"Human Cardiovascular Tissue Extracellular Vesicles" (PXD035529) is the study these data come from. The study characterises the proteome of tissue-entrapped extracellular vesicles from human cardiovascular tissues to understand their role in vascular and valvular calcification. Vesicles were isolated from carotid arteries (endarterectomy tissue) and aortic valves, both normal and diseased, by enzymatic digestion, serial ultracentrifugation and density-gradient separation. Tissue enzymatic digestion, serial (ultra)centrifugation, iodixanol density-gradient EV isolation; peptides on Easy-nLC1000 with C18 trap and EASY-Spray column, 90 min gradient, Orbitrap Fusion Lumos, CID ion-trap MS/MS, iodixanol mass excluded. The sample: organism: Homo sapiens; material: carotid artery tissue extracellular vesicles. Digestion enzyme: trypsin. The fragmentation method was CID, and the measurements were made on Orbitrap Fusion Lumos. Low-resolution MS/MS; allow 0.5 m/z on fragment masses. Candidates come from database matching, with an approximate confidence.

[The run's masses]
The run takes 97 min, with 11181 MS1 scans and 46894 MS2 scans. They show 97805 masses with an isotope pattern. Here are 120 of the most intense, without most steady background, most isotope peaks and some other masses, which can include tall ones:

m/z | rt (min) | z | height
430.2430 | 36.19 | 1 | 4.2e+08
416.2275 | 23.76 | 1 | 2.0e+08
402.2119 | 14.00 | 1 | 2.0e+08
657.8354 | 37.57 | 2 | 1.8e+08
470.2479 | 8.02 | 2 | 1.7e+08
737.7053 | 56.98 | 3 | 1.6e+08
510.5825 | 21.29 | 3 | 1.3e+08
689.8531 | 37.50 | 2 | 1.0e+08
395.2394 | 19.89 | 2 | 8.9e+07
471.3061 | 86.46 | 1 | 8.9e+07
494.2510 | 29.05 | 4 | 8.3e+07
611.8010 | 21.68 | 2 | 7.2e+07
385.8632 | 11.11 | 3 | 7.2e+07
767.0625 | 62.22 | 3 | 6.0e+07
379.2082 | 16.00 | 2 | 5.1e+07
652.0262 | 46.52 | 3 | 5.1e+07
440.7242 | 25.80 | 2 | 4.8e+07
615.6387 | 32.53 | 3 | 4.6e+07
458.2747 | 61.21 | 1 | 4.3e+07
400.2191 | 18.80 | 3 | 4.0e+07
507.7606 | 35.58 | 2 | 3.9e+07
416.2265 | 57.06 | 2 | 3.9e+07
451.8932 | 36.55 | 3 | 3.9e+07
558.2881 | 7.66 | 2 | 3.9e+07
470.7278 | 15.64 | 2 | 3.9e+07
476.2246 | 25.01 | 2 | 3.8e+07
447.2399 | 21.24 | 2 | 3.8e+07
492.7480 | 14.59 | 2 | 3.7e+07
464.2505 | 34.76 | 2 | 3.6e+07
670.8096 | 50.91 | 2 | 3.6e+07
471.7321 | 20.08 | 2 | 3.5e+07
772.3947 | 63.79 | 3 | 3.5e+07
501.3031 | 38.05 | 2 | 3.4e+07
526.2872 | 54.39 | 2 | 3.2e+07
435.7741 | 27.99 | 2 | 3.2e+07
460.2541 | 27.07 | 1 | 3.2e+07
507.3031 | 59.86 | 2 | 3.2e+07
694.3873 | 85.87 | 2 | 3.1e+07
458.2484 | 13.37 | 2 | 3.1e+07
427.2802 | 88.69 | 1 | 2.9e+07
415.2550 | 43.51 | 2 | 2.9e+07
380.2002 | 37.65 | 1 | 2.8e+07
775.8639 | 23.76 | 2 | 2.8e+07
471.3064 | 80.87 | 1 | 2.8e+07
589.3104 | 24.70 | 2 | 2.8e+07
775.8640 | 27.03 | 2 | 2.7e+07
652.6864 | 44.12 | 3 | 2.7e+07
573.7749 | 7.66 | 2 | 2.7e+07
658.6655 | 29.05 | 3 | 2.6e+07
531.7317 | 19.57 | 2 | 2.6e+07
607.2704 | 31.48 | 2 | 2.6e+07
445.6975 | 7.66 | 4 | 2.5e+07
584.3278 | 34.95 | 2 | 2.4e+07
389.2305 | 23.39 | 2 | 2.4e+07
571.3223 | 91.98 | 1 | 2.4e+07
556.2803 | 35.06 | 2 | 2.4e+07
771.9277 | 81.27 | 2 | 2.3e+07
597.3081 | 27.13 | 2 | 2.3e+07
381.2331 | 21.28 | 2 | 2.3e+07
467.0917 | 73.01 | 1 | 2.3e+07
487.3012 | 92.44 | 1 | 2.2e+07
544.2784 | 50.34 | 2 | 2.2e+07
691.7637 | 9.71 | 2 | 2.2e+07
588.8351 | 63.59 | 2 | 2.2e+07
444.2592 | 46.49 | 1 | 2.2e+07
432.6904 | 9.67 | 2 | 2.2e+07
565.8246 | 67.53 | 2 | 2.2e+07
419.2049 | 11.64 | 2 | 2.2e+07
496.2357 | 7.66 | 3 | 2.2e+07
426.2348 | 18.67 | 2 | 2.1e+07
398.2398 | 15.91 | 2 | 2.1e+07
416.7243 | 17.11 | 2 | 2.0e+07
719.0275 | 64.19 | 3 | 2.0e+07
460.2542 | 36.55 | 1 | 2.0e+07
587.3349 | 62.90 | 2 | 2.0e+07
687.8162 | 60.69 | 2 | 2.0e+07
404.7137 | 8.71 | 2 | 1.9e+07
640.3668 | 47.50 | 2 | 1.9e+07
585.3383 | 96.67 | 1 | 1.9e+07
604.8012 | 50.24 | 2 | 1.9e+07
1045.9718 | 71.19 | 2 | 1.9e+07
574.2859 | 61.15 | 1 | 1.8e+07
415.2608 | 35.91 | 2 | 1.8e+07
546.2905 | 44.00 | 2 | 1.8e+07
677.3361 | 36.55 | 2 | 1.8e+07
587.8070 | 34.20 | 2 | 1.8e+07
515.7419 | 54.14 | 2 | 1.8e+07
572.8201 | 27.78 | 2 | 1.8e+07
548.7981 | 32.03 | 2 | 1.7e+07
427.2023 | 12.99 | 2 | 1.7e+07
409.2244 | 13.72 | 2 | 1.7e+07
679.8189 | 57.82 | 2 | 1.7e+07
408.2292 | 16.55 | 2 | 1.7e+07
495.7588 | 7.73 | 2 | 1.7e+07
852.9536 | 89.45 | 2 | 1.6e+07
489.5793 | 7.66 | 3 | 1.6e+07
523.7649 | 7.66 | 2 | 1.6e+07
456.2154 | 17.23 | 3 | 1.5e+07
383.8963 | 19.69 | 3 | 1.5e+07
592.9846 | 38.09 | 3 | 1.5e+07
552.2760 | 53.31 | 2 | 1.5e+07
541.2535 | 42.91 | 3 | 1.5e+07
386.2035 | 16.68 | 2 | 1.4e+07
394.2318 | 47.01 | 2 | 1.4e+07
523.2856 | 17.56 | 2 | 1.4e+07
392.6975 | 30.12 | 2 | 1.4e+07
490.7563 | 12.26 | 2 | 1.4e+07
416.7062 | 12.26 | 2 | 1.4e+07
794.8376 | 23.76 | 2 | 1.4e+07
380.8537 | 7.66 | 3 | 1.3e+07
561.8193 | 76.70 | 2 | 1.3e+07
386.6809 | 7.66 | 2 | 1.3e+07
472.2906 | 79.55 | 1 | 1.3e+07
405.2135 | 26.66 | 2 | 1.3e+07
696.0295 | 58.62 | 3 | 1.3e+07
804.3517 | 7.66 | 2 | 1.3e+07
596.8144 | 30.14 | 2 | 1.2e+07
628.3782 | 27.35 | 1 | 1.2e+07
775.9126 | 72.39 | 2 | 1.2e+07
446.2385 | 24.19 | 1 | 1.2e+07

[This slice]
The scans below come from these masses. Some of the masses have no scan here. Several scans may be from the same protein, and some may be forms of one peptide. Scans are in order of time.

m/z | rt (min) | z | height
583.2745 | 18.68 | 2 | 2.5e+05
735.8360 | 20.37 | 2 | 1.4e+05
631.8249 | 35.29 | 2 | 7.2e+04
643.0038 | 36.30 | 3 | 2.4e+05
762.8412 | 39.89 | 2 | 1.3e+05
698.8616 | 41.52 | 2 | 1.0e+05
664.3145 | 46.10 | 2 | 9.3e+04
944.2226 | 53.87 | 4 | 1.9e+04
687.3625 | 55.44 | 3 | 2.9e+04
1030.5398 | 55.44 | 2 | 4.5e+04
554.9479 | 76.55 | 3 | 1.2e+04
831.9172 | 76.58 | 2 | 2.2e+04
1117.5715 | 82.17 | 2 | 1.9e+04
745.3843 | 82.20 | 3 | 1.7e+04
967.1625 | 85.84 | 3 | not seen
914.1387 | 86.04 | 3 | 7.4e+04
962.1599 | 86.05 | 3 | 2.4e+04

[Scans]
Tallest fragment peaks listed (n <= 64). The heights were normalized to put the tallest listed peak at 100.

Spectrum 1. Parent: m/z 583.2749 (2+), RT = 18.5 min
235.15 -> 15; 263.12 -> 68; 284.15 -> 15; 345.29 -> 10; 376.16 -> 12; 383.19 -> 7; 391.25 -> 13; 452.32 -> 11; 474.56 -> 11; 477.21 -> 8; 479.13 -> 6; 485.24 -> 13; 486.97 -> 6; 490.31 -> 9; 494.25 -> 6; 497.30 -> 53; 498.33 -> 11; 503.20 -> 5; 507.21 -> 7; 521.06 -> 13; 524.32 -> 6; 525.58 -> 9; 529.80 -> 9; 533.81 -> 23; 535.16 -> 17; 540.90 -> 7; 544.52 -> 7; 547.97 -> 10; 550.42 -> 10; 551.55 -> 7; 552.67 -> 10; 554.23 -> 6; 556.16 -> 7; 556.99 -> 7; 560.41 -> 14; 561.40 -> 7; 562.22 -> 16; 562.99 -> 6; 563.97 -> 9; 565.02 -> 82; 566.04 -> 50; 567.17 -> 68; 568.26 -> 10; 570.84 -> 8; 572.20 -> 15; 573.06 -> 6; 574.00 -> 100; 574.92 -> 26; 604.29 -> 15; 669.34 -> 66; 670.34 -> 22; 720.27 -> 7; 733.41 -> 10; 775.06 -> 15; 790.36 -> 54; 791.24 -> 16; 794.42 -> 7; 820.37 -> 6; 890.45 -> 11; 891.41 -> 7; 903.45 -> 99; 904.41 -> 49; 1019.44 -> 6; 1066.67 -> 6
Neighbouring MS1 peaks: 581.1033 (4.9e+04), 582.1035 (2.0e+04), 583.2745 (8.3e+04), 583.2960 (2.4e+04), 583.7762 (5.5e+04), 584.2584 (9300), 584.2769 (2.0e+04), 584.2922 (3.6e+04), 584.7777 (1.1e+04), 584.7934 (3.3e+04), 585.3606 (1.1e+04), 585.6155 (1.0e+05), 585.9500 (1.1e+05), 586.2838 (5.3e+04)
Likeliest peptide: VM(+31.99)IGENVDEK
Estimated confidence: 0.90
Protein: Carbamoyl-phosphate synthase [ammonia], mitochondrial (CPS1, P31327)
Annotation: 235.15 -> a2+ | 263.12 -> b2+ | 376.16 -> b3+ | 391.25 -> y3+ | 452.32 -> y8++ | 490.31 -> y4+ | 533.81 -> y9++ | 562.22 -> b5+ | 574.00 -> parent-H2O++ | 604.29 -> y5+ | 733.41 -> y6+ | 790.36 -> y7+ | 791.24 -> y7+ 13C | 890.45 -> b8+ | 891.41 -> b8+ 13C | 903.45 -> y8+ | 904.41 -> y8+ 13C | 1019.44 -> b9+

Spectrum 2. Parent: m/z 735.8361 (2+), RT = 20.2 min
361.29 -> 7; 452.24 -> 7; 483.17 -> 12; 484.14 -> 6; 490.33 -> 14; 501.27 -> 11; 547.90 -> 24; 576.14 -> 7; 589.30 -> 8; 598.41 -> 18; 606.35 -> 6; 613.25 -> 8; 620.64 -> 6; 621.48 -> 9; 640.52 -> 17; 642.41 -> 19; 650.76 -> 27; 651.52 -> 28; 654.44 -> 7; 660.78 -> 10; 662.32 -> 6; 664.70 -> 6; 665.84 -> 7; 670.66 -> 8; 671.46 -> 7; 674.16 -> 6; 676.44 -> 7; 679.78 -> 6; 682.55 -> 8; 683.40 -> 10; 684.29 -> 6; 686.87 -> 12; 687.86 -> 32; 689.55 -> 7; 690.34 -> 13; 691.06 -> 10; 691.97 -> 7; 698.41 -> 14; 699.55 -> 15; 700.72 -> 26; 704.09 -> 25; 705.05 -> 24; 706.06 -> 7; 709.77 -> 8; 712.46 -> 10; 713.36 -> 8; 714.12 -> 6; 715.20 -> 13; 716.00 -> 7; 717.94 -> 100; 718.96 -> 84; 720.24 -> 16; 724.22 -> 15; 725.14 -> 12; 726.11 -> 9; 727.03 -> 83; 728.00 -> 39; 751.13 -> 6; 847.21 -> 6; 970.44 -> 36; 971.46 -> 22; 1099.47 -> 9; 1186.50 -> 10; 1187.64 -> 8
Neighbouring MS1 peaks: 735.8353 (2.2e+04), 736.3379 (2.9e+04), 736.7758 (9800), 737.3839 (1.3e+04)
Likeliest peptide: GLNSESM(+31.99)TEETLK
Estimated confidence: 0.90
Protein: Carbamoyl-phosphate synthase [ammonia], mitochondrial (CPS1, P31327)
Annotation: 361.29 -> y3+ | 483.17 -> b5-H2O+ | 490.33 -> y4+ | 501.27 -> b5+ | 650.76 -> y11++ | 720.24 -> y6+ | 727.03 -> parent-H2O++ | 751.13 -> b7+ | 970.44 -> y8+ | 971.46 -> y8+ 13C | 1099.47 -> y9+ | 1186.50 -> y10+ | 1187.64 -> y10+ 13C

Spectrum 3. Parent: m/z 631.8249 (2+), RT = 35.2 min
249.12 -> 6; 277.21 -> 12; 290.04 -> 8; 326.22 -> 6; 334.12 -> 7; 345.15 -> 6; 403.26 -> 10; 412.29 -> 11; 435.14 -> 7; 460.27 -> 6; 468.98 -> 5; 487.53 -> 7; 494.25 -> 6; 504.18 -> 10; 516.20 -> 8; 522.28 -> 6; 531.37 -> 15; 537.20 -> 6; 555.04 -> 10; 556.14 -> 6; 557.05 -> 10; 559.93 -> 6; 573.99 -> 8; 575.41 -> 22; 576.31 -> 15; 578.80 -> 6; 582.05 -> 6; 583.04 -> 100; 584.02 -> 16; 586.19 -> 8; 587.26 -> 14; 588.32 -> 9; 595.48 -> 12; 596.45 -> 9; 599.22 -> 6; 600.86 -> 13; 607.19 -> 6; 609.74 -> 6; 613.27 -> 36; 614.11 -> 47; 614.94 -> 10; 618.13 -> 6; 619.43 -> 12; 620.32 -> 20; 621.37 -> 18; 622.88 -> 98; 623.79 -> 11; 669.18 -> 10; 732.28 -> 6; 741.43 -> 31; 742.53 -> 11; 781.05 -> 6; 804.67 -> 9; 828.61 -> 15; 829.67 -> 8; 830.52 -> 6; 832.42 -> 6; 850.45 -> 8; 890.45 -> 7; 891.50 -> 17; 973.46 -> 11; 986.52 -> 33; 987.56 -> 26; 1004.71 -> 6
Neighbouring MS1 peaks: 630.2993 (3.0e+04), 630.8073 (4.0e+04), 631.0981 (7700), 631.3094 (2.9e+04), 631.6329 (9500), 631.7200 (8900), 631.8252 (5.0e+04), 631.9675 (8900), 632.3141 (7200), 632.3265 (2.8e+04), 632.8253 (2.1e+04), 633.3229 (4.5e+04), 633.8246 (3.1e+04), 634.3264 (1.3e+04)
Likeliest peptide: IM(+31.99)GTSPLQIDR
Estimated confidence: 0.90
Protein: Carbamoyl-phosphate synthase [ammonia], mitochondrial (CPS1, P31327)
Annotation: 249.12 -> a2+ | 277.21 -> b2+ | 290.04 -> y2+ | 334.12 -> b3+ | 403.26 -> y3+ | 435.14 -> b4+ | 504.18 -> b5-H2O+ | 522.28 -> b5+ | 531.37 -> y4+ | 575.41 -> y10++ | 619.43 -> b6+ | 622.88 -> parent-H2O++ | 732.28 -> b7+ | 741.43 -> y6+ | 742.53 -> y6+ 13C | 828.61 -> y7+ | 829.67 -> y7+ 13C | 973.46 -> b9+ | 986.52 -> y9+ | 987.56 -> y9+ 13C

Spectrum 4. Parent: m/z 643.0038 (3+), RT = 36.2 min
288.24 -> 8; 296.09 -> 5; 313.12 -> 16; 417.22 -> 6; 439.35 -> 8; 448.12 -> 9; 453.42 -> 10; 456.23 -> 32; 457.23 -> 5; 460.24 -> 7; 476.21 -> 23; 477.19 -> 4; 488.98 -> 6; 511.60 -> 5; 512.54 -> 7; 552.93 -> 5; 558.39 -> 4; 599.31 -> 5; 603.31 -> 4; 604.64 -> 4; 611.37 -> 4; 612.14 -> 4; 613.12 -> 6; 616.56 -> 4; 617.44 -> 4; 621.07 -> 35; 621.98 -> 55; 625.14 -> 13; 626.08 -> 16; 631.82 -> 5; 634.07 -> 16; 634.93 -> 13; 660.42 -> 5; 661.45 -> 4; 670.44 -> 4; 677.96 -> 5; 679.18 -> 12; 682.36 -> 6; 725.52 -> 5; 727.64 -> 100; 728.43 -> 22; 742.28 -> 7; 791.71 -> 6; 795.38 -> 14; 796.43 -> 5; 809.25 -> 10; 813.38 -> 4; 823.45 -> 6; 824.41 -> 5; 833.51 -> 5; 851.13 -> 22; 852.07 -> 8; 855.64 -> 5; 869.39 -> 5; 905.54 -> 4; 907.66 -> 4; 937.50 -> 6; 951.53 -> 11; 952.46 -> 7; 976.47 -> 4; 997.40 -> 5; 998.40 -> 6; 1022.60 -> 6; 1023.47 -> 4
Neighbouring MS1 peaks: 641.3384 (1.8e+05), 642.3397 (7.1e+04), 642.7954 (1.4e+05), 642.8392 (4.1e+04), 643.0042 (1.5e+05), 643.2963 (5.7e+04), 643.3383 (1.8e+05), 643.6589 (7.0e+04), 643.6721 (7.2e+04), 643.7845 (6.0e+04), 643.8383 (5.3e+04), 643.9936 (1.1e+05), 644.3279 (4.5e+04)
Likeliest peptide: ILEAHQNVAQM(+31.99)SLIEAK
Estimated confidence: 0.90
Protein: Fermitin family homolog 2 (FERMT2, Q96AC1)
Annotation: 453.42 -> b8++ | 460.24 -> y4+ | 476.21 -> y8++ | 634.07 -> b11++ | 660.42 -> y6+ | 677.96 -> b12++ | 682.36 -> y12++ | 823.45 -> y7+ | 851.13 -> y15++ | 905.54 -> b8+ | 907.66 -> y16++ | 951.53 -> y8+ | 952.46 -> y8+ 13C | 976.47 -> b9+ | 1022.60 -> y9+ | 1023.47 -> y9+ 13C

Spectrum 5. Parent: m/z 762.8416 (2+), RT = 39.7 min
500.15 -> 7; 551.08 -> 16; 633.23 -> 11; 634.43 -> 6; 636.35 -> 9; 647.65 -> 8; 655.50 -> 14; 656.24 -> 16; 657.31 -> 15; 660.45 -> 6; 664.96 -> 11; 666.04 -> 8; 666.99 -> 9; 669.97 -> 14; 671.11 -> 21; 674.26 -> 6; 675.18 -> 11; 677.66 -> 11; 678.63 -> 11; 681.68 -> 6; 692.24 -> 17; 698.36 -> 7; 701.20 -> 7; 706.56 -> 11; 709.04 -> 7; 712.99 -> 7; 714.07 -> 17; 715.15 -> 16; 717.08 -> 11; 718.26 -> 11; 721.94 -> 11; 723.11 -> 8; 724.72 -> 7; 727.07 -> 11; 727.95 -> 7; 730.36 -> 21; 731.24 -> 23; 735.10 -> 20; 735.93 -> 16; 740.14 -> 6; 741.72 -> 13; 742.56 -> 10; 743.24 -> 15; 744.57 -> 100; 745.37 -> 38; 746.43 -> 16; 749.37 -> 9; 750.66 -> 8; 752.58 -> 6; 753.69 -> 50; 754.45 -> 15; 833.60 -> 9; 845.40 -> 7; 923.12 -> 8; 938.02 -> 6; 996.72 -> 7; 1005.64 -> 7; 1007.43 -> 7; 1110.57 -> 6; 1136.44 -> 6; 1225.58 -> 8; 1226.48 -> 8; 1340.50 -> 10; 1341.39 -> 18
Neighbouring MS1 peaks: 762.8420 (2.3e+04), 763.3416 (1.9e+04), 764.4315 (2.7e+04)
Likeliest peptide: AIDDNM(+31.99)SLDEIEK
Estimated confidence: 0.90
Protein: Carbamoyl-phosphate synthase [ammonia], mitochondrial (CPS1, P31327)
Annotation: 500.15 -> y4-H2O+ | 633.23 -> y5+ | 671.11 -> y11++ | 674.26 -> b6-H2O+ | 675.18 -> b6-NH3+ | 692.24 -> b6+ | 753.69 -> parent-H2O++ | 833.60 -> y7+ | 1007.43 -> b9+ | 1110.57 -> y9+ | 1136.44 -> b10+ | 1225.58 -> y10+ | 1340.50 -> y11+

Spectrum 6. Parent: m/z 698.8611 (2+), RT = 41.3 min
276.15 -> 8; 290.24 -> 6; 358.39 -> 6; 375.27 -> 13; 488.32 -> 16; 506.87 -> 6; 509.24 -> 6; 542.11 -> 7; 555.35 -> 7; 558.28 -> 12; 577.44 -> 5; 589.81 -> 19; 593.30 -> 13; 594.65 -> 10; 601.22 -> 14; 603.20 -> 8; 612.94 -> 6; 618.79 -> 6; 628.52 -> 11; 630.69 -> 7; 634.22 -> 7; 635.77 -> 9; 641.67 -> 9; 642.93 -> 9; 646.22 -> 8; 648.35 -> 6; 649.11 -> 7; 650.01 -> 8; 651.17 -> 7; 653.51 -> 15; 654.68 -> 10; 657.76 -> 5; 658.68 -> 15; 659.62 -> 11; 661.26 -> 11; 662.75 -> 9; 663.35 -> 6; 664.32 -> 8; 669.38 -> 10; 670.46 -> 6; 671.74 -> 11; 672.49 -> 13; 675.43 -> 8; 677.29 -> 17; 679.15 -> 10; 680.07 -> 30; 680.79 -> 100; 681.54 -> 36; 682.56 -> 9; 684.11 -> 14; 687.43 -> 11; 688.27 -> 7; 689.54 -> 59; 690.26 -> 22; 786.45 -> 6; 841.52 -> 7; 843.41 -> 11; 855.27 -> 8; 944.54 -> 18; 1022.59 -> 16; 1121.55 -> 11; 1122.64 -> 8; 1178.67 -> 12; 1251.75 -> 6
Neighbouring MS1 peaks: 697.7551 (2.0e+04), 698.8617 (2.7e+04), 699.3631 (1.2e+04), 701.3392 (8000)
Likeliest peptide: AFAM(+31.99)TNQILVEK
Estimated confidence: 0.90
Protein: Carbamoyl-phosphate synthase [ammonia], mitochondrial (CPS1, P31327)
Annotation: 276.15 -> y2+ | 290.24 -> b3+ | 375.27 -> y3+ | 488.32 -> y4+ | 589.81 -> y10++ | 663.35 -> y11++ | 689.54 -> parent-H2O++ | 843.41 -> y7+ | 944.54 -> y8+ | 1022.59 -> b9+ | 1121.55 -> b10+ | 1122.64 -> b10+ 13C | 1178.67 -> y10+

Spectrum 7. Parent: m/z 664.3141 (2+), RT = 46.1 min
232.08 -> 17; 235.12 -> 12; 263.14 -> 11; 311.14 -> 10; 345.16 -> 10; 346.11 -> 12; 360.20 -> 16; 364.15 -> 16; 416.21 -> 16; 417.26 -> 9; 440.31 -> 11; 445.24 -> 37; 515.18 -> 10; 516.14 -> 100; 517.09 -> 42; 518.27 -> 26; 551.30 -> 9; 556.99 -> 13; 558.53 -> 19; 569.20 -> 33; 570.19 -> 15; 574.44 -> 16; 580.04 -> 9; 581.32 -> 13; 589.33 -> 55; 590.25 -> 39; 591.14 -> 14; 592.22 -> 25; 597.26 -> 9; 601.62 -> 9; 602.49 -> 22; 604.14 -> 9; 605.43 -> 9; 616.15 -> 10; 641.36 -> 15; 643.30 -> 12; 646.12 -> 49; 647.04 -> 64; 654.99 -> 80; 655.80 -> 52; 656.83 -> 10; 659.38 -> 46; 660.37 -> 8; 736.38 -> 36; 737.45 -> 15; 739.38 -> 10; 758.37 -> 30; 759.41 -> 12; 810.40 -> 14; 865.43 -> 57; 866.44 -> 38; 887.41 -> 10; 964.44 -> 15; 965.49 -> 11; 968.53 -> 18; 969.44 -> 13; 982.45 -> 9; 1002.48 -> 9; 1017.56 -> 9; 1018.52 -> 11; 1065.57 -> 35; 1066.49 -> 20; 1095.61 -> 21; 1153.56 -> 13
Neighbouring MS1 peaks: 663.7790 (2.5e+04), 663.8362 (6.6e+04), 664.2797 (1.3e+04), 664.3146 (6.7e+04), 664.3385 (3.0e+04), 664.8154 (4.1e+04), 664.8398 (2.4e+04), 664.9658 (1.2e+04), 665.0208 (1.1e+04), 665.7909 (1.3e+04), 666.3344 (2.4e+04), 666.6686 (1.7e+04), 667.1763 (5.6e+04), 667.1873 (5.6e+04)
Likeliest peptide: M(+31.99)VTVEFADEVR
Estimated confidence: 0.90
Protein: Fermitin family homolog 2 (FERMT2, Q96AC1)
Annotation: 235.12 -> a2+ | 263.14 -> b2+ | 346.11 -> b3-H2O+ | 364.15 -> b3+ | 445.24 -> b4-H2O+ | 518.27 -> y4+ | 589.33 -> y5+ | 592.22 -> b5+ | 654.99 -> parent-H2O++ | 736.38 -> y6+ | 737.45 -> y6+ 13C | 739.38 -> b6+ | 810.40 -> b7+ | 865.43 -> y7+ | 866.44 -> y7+ 13C | 964.44 -> y8+ | 965.49 -> y8+ 13C | 1065.57 -> y9+ | 1066.49 -> y9+ 13C | 1153.56 -> b10+

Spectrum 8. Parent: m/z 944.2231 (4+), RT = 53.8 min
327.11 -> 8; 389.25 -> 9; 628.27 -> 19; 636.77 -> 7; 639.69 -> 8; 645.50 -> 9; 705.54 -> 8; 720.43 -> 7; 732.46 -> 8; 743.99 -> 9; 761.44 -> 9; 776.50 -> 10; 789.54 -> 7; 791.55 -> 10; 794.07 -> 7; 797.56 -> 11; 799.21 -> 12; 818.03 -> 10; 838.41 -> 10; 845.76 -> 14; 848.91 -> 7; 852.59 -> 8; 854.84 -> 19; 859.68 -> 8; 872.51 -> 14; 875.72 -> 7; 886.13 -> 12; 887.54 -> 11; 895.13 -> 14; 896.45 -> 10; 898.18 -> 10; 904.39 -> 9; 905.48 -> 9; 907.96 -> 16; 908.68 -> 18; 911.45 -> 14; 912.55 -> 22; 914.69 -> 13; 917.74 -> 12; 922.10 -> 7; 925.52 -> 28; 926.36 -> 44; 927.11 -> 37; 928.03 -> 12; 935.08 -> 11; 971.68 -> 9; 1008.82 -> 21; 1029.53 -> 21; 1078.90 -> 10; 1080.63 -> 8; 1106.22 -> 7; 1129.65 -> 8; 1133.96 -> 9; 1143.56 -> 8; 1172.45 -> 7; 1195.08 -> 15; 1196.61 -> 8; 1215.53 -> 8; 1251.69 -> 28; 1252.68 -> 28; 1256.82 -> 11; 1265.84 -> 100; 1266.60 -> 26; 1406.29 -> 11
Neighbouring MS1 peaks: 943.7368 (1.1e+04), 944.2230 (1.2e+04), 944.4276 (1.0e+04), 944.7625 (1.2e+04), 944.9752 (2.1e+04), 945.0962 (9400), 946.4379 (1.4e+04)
Likeliest peptide: unknown

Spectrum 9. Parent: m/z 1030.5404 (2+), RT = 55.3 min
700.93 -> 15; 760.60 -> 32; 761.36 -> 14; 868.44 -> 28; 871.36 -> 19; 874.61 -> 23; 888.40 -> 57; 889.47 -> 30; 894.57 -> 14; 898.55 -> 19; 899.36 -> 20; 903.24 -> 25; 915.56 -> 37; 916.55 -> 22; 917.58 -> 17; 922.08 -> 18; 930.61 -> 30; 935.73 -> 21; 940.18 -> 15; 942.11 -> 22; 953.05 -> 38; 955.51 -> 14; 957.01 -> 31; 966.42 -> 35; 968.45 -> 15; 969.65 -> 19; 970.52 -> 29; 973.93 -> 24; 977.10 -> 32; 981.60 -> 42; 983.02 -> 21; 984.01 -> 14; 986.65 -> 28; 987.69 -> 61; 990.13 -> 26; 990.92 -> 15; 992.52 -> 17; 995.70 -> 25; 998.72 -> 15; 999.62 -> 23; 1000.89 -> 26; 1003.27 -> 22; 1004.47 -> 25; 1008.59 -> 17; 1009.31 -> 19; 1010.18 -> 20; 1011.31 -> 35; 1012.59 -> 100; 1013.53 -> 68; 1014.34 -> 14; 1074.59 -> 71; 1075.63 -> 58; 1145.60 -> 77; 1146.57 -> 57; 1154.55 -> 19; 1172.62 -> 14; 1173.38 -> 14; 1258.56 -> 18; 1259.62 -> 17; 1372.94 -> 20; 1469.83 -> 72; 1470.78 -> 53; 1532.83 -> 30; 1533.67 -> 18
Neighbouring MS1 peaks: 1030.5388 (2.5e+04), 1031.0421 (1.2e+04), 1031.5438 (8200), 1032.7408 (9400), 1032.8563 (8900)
Likeliest peptide: TVLM(+31.99)NPNIASVQTNEVGLK
Estimated confidence: 0.85
Other candidates: other, 0.15
Protein: Carbamoyl-phosphate synthase [ammonia], mitochondrial (CPS1, P31327)
Annotation: 760.60 -> y7+ | 888.40 -> y8+ | 889.47 -> y8+ 13C | 898.55 -> b8-NH3+ | 915.56 -> b8+ | 916.55 -> b8+ 13C | 930.61 -> y17++ | 968.45 -> b9-H2O+ | 969.65 -> y9-H2O+ or b9-NH3+ | 986.65 -> b9+ | 987.69 -> y9+ | 1074.59 -> y10+ | 1075.63 -> y10+ 13C | 1145.60 -> y11+ | 1146.57 -> y11+ 13C | 1154.55 -> b11-H2O+ | 1172.62 -> b11+ | 1258.56 -> y12+ | 1259.62 -> y12+ 13C | 1372.94 -> y13+ | 1469.83 -> y14+ | 1470.78 -> y14+ 13C

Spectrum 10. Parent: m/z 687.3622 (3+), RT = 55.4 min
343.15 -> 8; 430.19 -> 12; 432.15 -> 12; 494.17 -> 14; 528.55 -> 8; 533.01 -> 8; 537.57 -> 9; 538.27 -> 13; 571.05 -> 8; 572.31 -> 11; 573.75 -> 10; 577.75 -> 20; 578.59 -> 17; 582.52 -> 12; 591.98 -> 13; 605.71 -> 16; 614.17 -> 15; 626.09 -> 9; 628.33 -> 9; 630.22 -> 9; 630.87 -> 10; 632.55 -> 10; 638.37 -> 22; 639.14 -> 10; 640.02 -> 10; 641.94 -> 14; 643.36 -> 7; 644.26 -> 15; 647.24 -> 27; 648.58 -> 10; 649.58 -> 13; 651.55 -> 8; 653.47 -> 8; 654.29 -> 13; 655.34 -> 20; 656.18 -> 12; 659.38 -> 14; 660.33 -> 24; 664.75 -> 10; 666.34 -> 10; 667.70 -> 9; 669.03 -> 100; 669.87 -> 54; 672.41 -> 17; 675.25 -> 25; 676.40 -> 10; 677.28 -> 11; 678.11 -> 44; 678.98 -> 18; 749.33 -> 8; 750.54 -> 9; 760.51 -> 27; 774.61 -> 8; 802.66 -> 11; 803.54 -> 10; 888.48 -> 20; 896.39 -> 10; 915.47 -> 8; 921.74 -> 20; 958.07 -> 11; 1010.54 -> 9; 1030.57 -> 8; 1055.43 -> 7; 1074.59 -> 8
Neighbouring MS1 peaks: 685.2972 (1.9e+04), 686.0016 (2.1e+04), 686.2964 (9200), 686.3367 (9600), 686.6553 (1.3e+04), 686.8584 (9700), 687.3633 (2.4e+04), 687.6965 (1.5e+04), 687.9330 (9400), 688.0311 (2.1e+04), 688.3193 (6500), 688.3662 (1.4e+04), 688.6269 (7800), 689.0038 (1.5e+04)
Likeliest peptide: TVLM(+15.99)NP(+15.99)NIASVQTNEVGLK
Estimated confidence: 0.35
Other candidates: other, 0.65
Protein: Carbamoyl-phosphate synthase [ammonia], mitochondrial (CPS1, P31327), if the peptide is right
Annotation: 494.17 -> y9++ or b9++ | 537.57 -> b10++ or y10++ | 659.38 -> y6+ | 678.11 -> y13-H2O++ | 760.51 -> y7+ | 888.48 -> y8+ | 915.47 -> b8+ | 1055.43 -> b10-H2O+ | 1074.59 -> y10+

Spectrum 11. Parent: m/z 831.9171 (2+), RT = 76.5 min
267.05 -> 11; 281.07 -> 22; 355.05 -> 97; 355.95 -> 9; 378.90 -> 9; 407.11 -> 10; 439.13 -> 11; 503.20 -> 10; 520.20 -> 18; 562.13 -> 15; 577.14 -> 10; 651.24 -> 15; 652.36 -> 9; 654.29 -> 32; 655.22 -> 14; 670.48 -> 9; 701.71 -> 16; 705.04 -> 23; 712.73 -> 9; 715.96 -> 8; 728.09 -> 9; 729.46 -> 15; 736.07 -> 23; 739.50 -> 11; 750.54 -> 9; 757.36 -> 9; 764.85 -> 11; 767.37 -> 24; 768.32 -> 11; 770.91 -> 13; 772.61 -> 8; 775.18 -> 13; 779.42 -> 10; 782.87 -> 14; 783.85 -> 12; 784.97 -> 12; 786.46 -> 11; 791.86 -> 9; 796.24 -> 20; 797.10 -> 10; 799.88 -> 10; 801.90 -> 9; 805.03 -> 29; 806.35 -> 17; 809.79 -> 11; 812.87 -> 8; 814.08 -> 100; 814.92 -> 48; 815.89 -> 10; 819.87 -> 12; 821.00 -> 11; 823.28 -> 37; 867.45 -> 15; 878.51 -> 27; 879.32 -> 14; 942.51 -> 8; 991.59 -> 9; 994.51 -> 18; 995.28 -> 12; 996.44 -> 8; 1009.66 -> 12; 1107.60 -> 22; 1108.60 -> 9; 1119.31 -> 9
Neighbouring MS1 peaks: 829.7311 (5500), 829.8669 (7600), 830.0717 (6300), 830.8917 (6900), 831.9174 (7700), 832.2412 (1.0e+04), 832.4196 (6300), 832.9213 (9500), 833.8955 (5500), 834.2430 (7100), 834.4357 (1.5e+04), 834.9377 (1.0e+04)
Likeliest peptide: EPESILQVLSQM(+31.99)EK
Estimated confidence: 0.85
Other candidates: other, 0.15
Protein: Aspartate aminotransferase, cytoplasmic (GOT1, P17174)
Annotation: 439.13 -> y3+ | 651.24 -> b6-H2O+ | 654.29 -> y5+ | 655.22 -> y5+ 13C | 767.37 -> y6+ | 768.32 -> y6+ 13C | 779.42 -> b7-H2O+ | 823.28 -> parent-H2O++ | 878.51 -> b8-H2O+ | 879.32 -> b8-H2O+ 13C | 991.59 -> b9-H2O+ | 994.51 -> y8+ | 1009.66 -> b9+ | 1107.60 -> y9+ | 1108.60 -> y9+ 13C

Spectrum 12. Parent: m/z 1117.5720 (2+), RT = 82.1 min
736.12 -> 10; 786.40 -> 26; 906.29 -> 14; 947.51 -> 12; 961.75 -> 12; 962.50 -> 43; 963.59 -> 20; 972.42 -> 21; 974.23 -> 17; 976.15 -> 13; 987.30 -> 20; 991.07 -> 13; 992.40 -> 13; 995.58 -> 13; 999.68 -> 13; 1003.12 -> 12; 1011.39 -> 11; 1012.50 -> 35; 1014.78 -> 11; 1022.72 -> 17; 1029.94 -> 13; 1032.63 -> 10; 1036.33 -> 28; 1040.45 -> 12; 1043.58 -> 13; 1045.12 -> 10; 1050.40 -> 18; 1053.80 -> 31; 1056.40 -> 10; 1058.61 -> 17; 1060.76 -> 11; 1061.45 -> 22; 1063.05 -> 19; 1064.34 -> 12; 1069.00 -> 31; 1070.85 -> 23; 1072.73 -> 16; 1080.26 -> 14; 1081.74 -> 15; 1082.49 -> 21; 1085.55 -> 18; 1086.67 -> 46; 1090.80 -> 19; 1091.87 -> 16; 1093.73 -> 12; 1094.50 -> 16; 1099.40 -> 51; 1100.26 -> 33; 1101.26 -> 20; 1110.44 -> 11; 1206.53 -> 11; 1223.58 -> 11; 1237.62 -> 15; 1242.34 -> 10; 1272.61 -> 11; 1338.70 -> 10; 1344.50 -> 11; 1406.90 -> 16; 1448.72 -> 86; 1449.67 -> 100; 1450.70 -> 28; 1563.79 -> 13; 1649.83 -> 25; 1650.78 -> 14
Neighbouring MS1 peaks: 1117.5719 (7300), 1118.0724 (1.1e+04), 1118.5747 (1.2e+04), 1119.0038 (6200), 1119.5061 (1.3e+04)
Likeliest peptide: IVASTLSNPELFEEWTGNVK
Estimated confidence: 0.90
Protein: Aspartate aminotransferase, cytoplasmic (GOT1, P17174)
Annotation: 786.40 -> b8+ | 962.50 -> y8+ | 963.59 -> y8+ 13C | 976.15 -> y17++ | 1012.50 -> b10+ | 1272.61 -> b12+ | 1448.72 -> y12+ | 1649.83 -> y14+ | 1650.78 -> y14+ 13C

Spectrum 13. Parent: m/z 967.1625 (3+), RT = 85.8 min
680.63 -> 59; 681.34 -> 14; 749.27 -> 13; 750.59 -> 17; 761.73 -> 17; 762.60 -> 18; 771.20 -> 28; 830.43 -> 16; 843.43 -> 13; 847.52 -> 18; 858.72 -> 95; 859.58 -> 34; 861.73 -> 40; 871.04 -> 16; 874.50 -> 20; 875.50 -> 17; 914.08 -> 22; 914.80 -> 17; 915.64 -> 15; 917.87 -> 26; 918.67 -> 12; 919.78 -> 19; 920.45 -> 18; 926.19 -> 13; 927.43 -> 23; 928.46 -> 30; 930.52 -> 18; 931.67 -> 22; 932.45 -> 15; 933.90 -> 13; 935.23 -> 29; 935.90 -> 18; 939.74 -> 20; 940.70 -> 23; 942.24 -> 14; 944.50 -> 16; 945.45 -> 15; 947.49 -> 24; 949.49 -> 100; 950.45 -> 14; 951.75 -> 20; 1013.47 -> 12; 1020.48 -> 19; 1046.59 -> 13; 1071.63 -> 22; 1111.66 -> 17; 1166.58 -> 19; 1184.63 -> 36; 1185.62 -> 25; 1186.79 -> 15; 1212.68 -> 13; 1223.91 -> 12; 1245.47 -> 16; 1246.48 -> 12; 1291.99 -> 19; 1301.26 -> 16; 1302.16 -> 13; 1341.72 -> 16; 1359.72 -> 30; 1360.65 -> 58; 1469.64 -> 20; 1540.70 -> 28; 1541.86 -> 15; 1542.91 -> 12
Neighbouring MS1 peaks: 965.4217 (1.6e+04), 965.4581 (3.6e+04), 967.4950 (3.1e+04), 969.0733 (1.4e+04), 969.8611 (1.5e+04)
Likeliest peptide: GQILTM(+31.99)ANPIIGNGGAPDTTALDELGLSK
Estimated confidence: 0.35
Other candidates: other, 0.65
Protein: Carbamoyl-phosphate synthase [ammonia], mitochondrial (CPS1, P31327), if the peptide is right
Annotation: 680.63 -> y13++ | 771.20 -> b16++ | 843.43 -> b8-H2O+ | 858.72 -> y18++ | 874.50 -> y8+ | 927.43 -> b19++ or y9-H2O+ | 1013.47 -> b21++ | 1046.59 -> y10+ | 1071.63 -> b10+ | 1166.58 -> b11-H2O+ | 1184.63 -> b11+ | 1185.62 -> b11+ 13C | 1301.26 -> y26++ | 1341.72 -> y13-H2O+ | 1359.72 -> y13+ | 1469.64 -> b15+ | 1540.70 -> b16+ | 1541.86 -> b16+ 13C

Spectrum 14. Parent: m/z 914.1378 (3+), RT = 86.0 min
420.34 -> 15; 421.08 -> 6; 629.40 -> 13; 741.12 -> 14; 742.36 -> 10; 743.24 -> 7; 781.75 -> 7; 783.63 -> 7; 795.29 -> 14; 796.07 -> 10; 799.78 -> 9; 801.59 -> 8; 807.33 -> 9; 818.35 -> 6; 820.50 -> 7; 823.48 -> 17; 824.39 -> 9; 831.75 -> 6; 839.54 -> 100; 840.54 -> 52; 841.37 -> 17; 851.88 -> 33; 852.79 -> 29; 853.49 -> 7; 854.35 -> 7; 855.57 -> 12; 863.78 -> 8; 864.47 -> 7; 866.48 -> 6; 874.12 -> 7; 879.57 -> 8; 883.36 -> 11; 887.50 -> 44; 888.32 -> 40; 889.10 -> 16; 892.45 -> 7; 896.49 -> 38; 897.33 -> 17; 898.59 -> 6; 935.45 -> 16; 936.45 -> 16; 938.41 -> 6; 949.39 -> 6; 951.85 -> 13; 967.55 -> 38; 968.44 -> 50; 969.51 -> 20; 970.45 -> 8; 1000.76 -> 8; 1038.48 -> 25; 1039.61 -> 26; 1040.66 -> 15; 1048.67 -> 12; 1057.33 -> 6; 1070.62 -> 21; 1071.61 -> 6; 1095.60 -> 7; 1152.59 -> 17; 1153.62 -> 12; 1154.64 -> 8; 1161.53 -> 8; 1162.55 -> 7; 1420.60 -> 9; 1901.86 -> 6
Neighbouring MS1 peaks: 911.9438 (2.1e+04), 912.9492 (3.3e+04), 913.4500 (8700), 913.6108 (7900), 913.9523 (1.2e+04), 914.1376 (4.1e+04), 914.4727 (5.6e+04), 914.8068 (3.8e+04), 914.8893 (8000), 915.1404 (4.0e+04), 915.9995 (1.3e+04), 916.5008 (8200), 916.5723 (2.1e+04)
Likeliest peptide: M(+31.99)EYDGILIAGGPGNPALAEPLIQNVR
Estimated confidence: 0.75
Other candidates: other, 0.25
Protein: Carbamoyl-phosphate synthase [ammonia], mitochondrial (CPS1, P31327), if the peptide is right
Annotation: 420.34 -> y7++ | 629.40 -> y5+ | 741.12 -> b6+ | 795.29 -> y15++ or b16++ | 823.48 -> y16++ | 839.54 -> y7+ | 840.54 -> y7+ 13C | 851.88 -> y17++ or b17++ | 887.50 -> y18++ | 935.45 -> y19-H2O++ or y19-NH3++ | 949.39 -> b8-H2O+ | 951.85 -> b19++ | 967.55 -> b8+ | 968.44 -> y8+ | 969.51 -> y8+ 13C | 1000.76 -> y20++ | 1038.48 -> b9+ | 1039.61 -> y9+ | 1040.66 -> y9+ 13C | 1057.33 -> y21++ | 1095.60 -> b10+ | 1152.59 -> y10+ or b11+ | 1420.60 -> b14+ | 1901.86 -> b19+

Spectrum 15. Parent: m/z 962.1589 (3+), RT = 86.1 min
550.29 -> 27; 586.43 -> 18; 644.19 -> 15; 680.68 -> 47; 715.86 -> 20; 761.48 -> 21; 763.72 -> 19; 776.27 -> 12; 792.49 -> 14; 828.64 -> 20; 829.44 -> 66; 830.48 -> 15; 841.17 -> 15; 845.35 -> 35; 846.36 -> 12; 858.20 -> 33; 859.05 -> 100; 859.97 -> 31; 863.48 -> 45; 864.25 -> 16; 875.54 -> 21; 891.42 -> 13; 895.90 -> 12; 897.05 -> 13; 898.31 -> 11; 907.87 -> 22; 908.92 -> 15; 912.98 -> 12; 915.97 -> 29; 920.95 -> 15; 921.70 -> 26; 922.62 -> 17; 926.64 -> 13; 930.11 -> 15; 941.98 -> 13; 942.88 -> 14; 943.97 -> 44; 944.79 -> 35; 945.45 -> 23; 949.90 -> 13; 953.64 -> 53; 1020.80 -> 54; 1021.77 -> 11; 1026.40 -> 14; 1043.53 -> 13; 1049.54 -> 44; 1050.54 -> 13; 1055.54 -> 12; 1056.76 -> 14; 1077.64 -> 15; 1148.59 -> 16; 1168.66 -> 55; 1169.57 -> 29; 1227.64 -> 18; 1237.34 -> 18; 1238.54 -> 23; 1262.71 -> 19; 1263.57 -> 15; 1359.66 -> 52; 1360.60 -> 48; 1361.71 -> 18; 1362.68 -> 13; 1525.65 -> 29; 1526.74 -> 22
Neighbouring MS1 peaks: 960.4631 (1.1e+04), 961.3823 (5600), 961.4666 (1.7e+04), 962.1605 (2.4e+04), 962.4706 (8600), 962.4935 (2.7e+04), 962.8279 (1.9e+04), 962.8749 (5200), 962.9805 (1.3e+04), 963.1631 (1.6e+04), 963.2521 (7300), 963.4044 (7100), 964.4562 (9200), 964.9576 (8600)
Likeliest peptide: GQILTM(+15.99)ANPIIGN(+0.98)GGAPDTTALDELGLSK
Estimated confidence: 0.85
Other candidates: other, 0.15
Protein: Carbamoyl-phosphate synthase [ammonia], mitochondrial (CPS1, P31327)
Annotation: 715.86 -> y14++ | 761.48 -> y7+ | 845.35 -> b8+ | 846.36 -> b8+ 13C | 859.05 -> y18++ | 945.45 -> y9+ | 1020.80 -> y21++ | 1055.54 -> b10+ | 1077.64 -> y22++ | 1168.66 -> b11+ | 1169.57 -> b11+ 13C | 1237.34 -> y25++ | 1262.71 -> y12+ | 1263.57 -> y12+ 13C | 1359.66 -> y13+ | 1360.60 -> y13+ 13C | 1525.65 -> b16+ | 1526.74 -> b16+ 13C

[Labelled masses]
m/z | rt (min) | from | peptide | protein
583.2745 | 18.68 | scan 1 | VM(+31.99)IGENVDEK | CPS1
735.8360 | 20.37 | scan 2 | GLNSESM(+31.99)TEETLK | CPS1
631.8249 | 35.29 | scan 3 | IM(+31.99)GTSPLQIDR | CPS1
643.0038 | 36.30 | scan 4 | ILEAHQNVAQM(+31.99)SLIEAK | FERMT2
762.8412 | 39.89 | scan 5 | AIDDNM(+31.99)SLDEIEK | CPS1
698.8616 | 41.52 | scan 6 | AFAM(+31.99)TNQILVEK | CPS1
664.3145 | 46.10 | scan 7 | M(+31.99)VTVEFADEVR | FERMT2
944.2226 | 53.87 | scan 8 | no label | -
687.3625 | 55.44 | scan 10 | TVLM(+15.99)NP(+15.99)NIASVQTNEVGLK (only a guess) | CPS1, if the peptide is right
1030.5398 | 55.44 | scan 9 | TVLM(+31.99)NPNIASVQTNEVGLK | CPS1
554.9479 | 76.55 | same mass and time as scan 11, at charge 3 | EPESILQVLSQM(+31.99)EK | GOT1
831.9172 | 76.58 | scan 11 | EPESILQVLSQM(+31.99)EK | GOT1
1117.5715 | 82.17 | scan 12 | IVASTLSNPELFEEWTGNVK | GOT1
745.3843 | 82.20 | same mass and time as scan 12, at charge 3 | IVASTLSNPELFEEWTGNVK | GOT1
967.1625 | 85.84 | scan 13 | GQILTM(+31.99)ANPIIGNGGAPDTTALDELGLSK (only a guess) | CPS1, if the peptide is right
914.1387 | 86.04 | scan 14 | M(+31.99)EYDGILIAGGPGNPALAEPLIQNVR (uncertain) | CPS1, if the peptide is right
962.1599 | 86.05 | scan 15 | GQILTM(+15.99)ANPIIGN(+0.98)GGAPDTTALDELGLSK | CPS1

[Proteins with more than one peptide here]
- Scans 1, 2, 3, 5, 6, 9 and 15: 7 peptides of Carbamoyl-phosphate synthase [ammonia], mitochondrial (CPS1, P31327). These scans cover residues 91-119, 459-477, 613-624, 857-869, 893-905, 1075-1085 and 1282-1291 of its 1500 residues. Scans 10, 13 and 14 may belong here too.
- Scans 4 and 7: 2 peptides of Fermitin family homolog 2 (FERMT2, Q96AC1). These scans cover residues 539-555 and 623-633 of its 680 residues.
- Scans 11 and 12: 2 peptides of Aspartate aminotransferase, cytoplasmic (GOT1, P17174). These scans cover residues 277-290 and 306-325 of its 413 residues.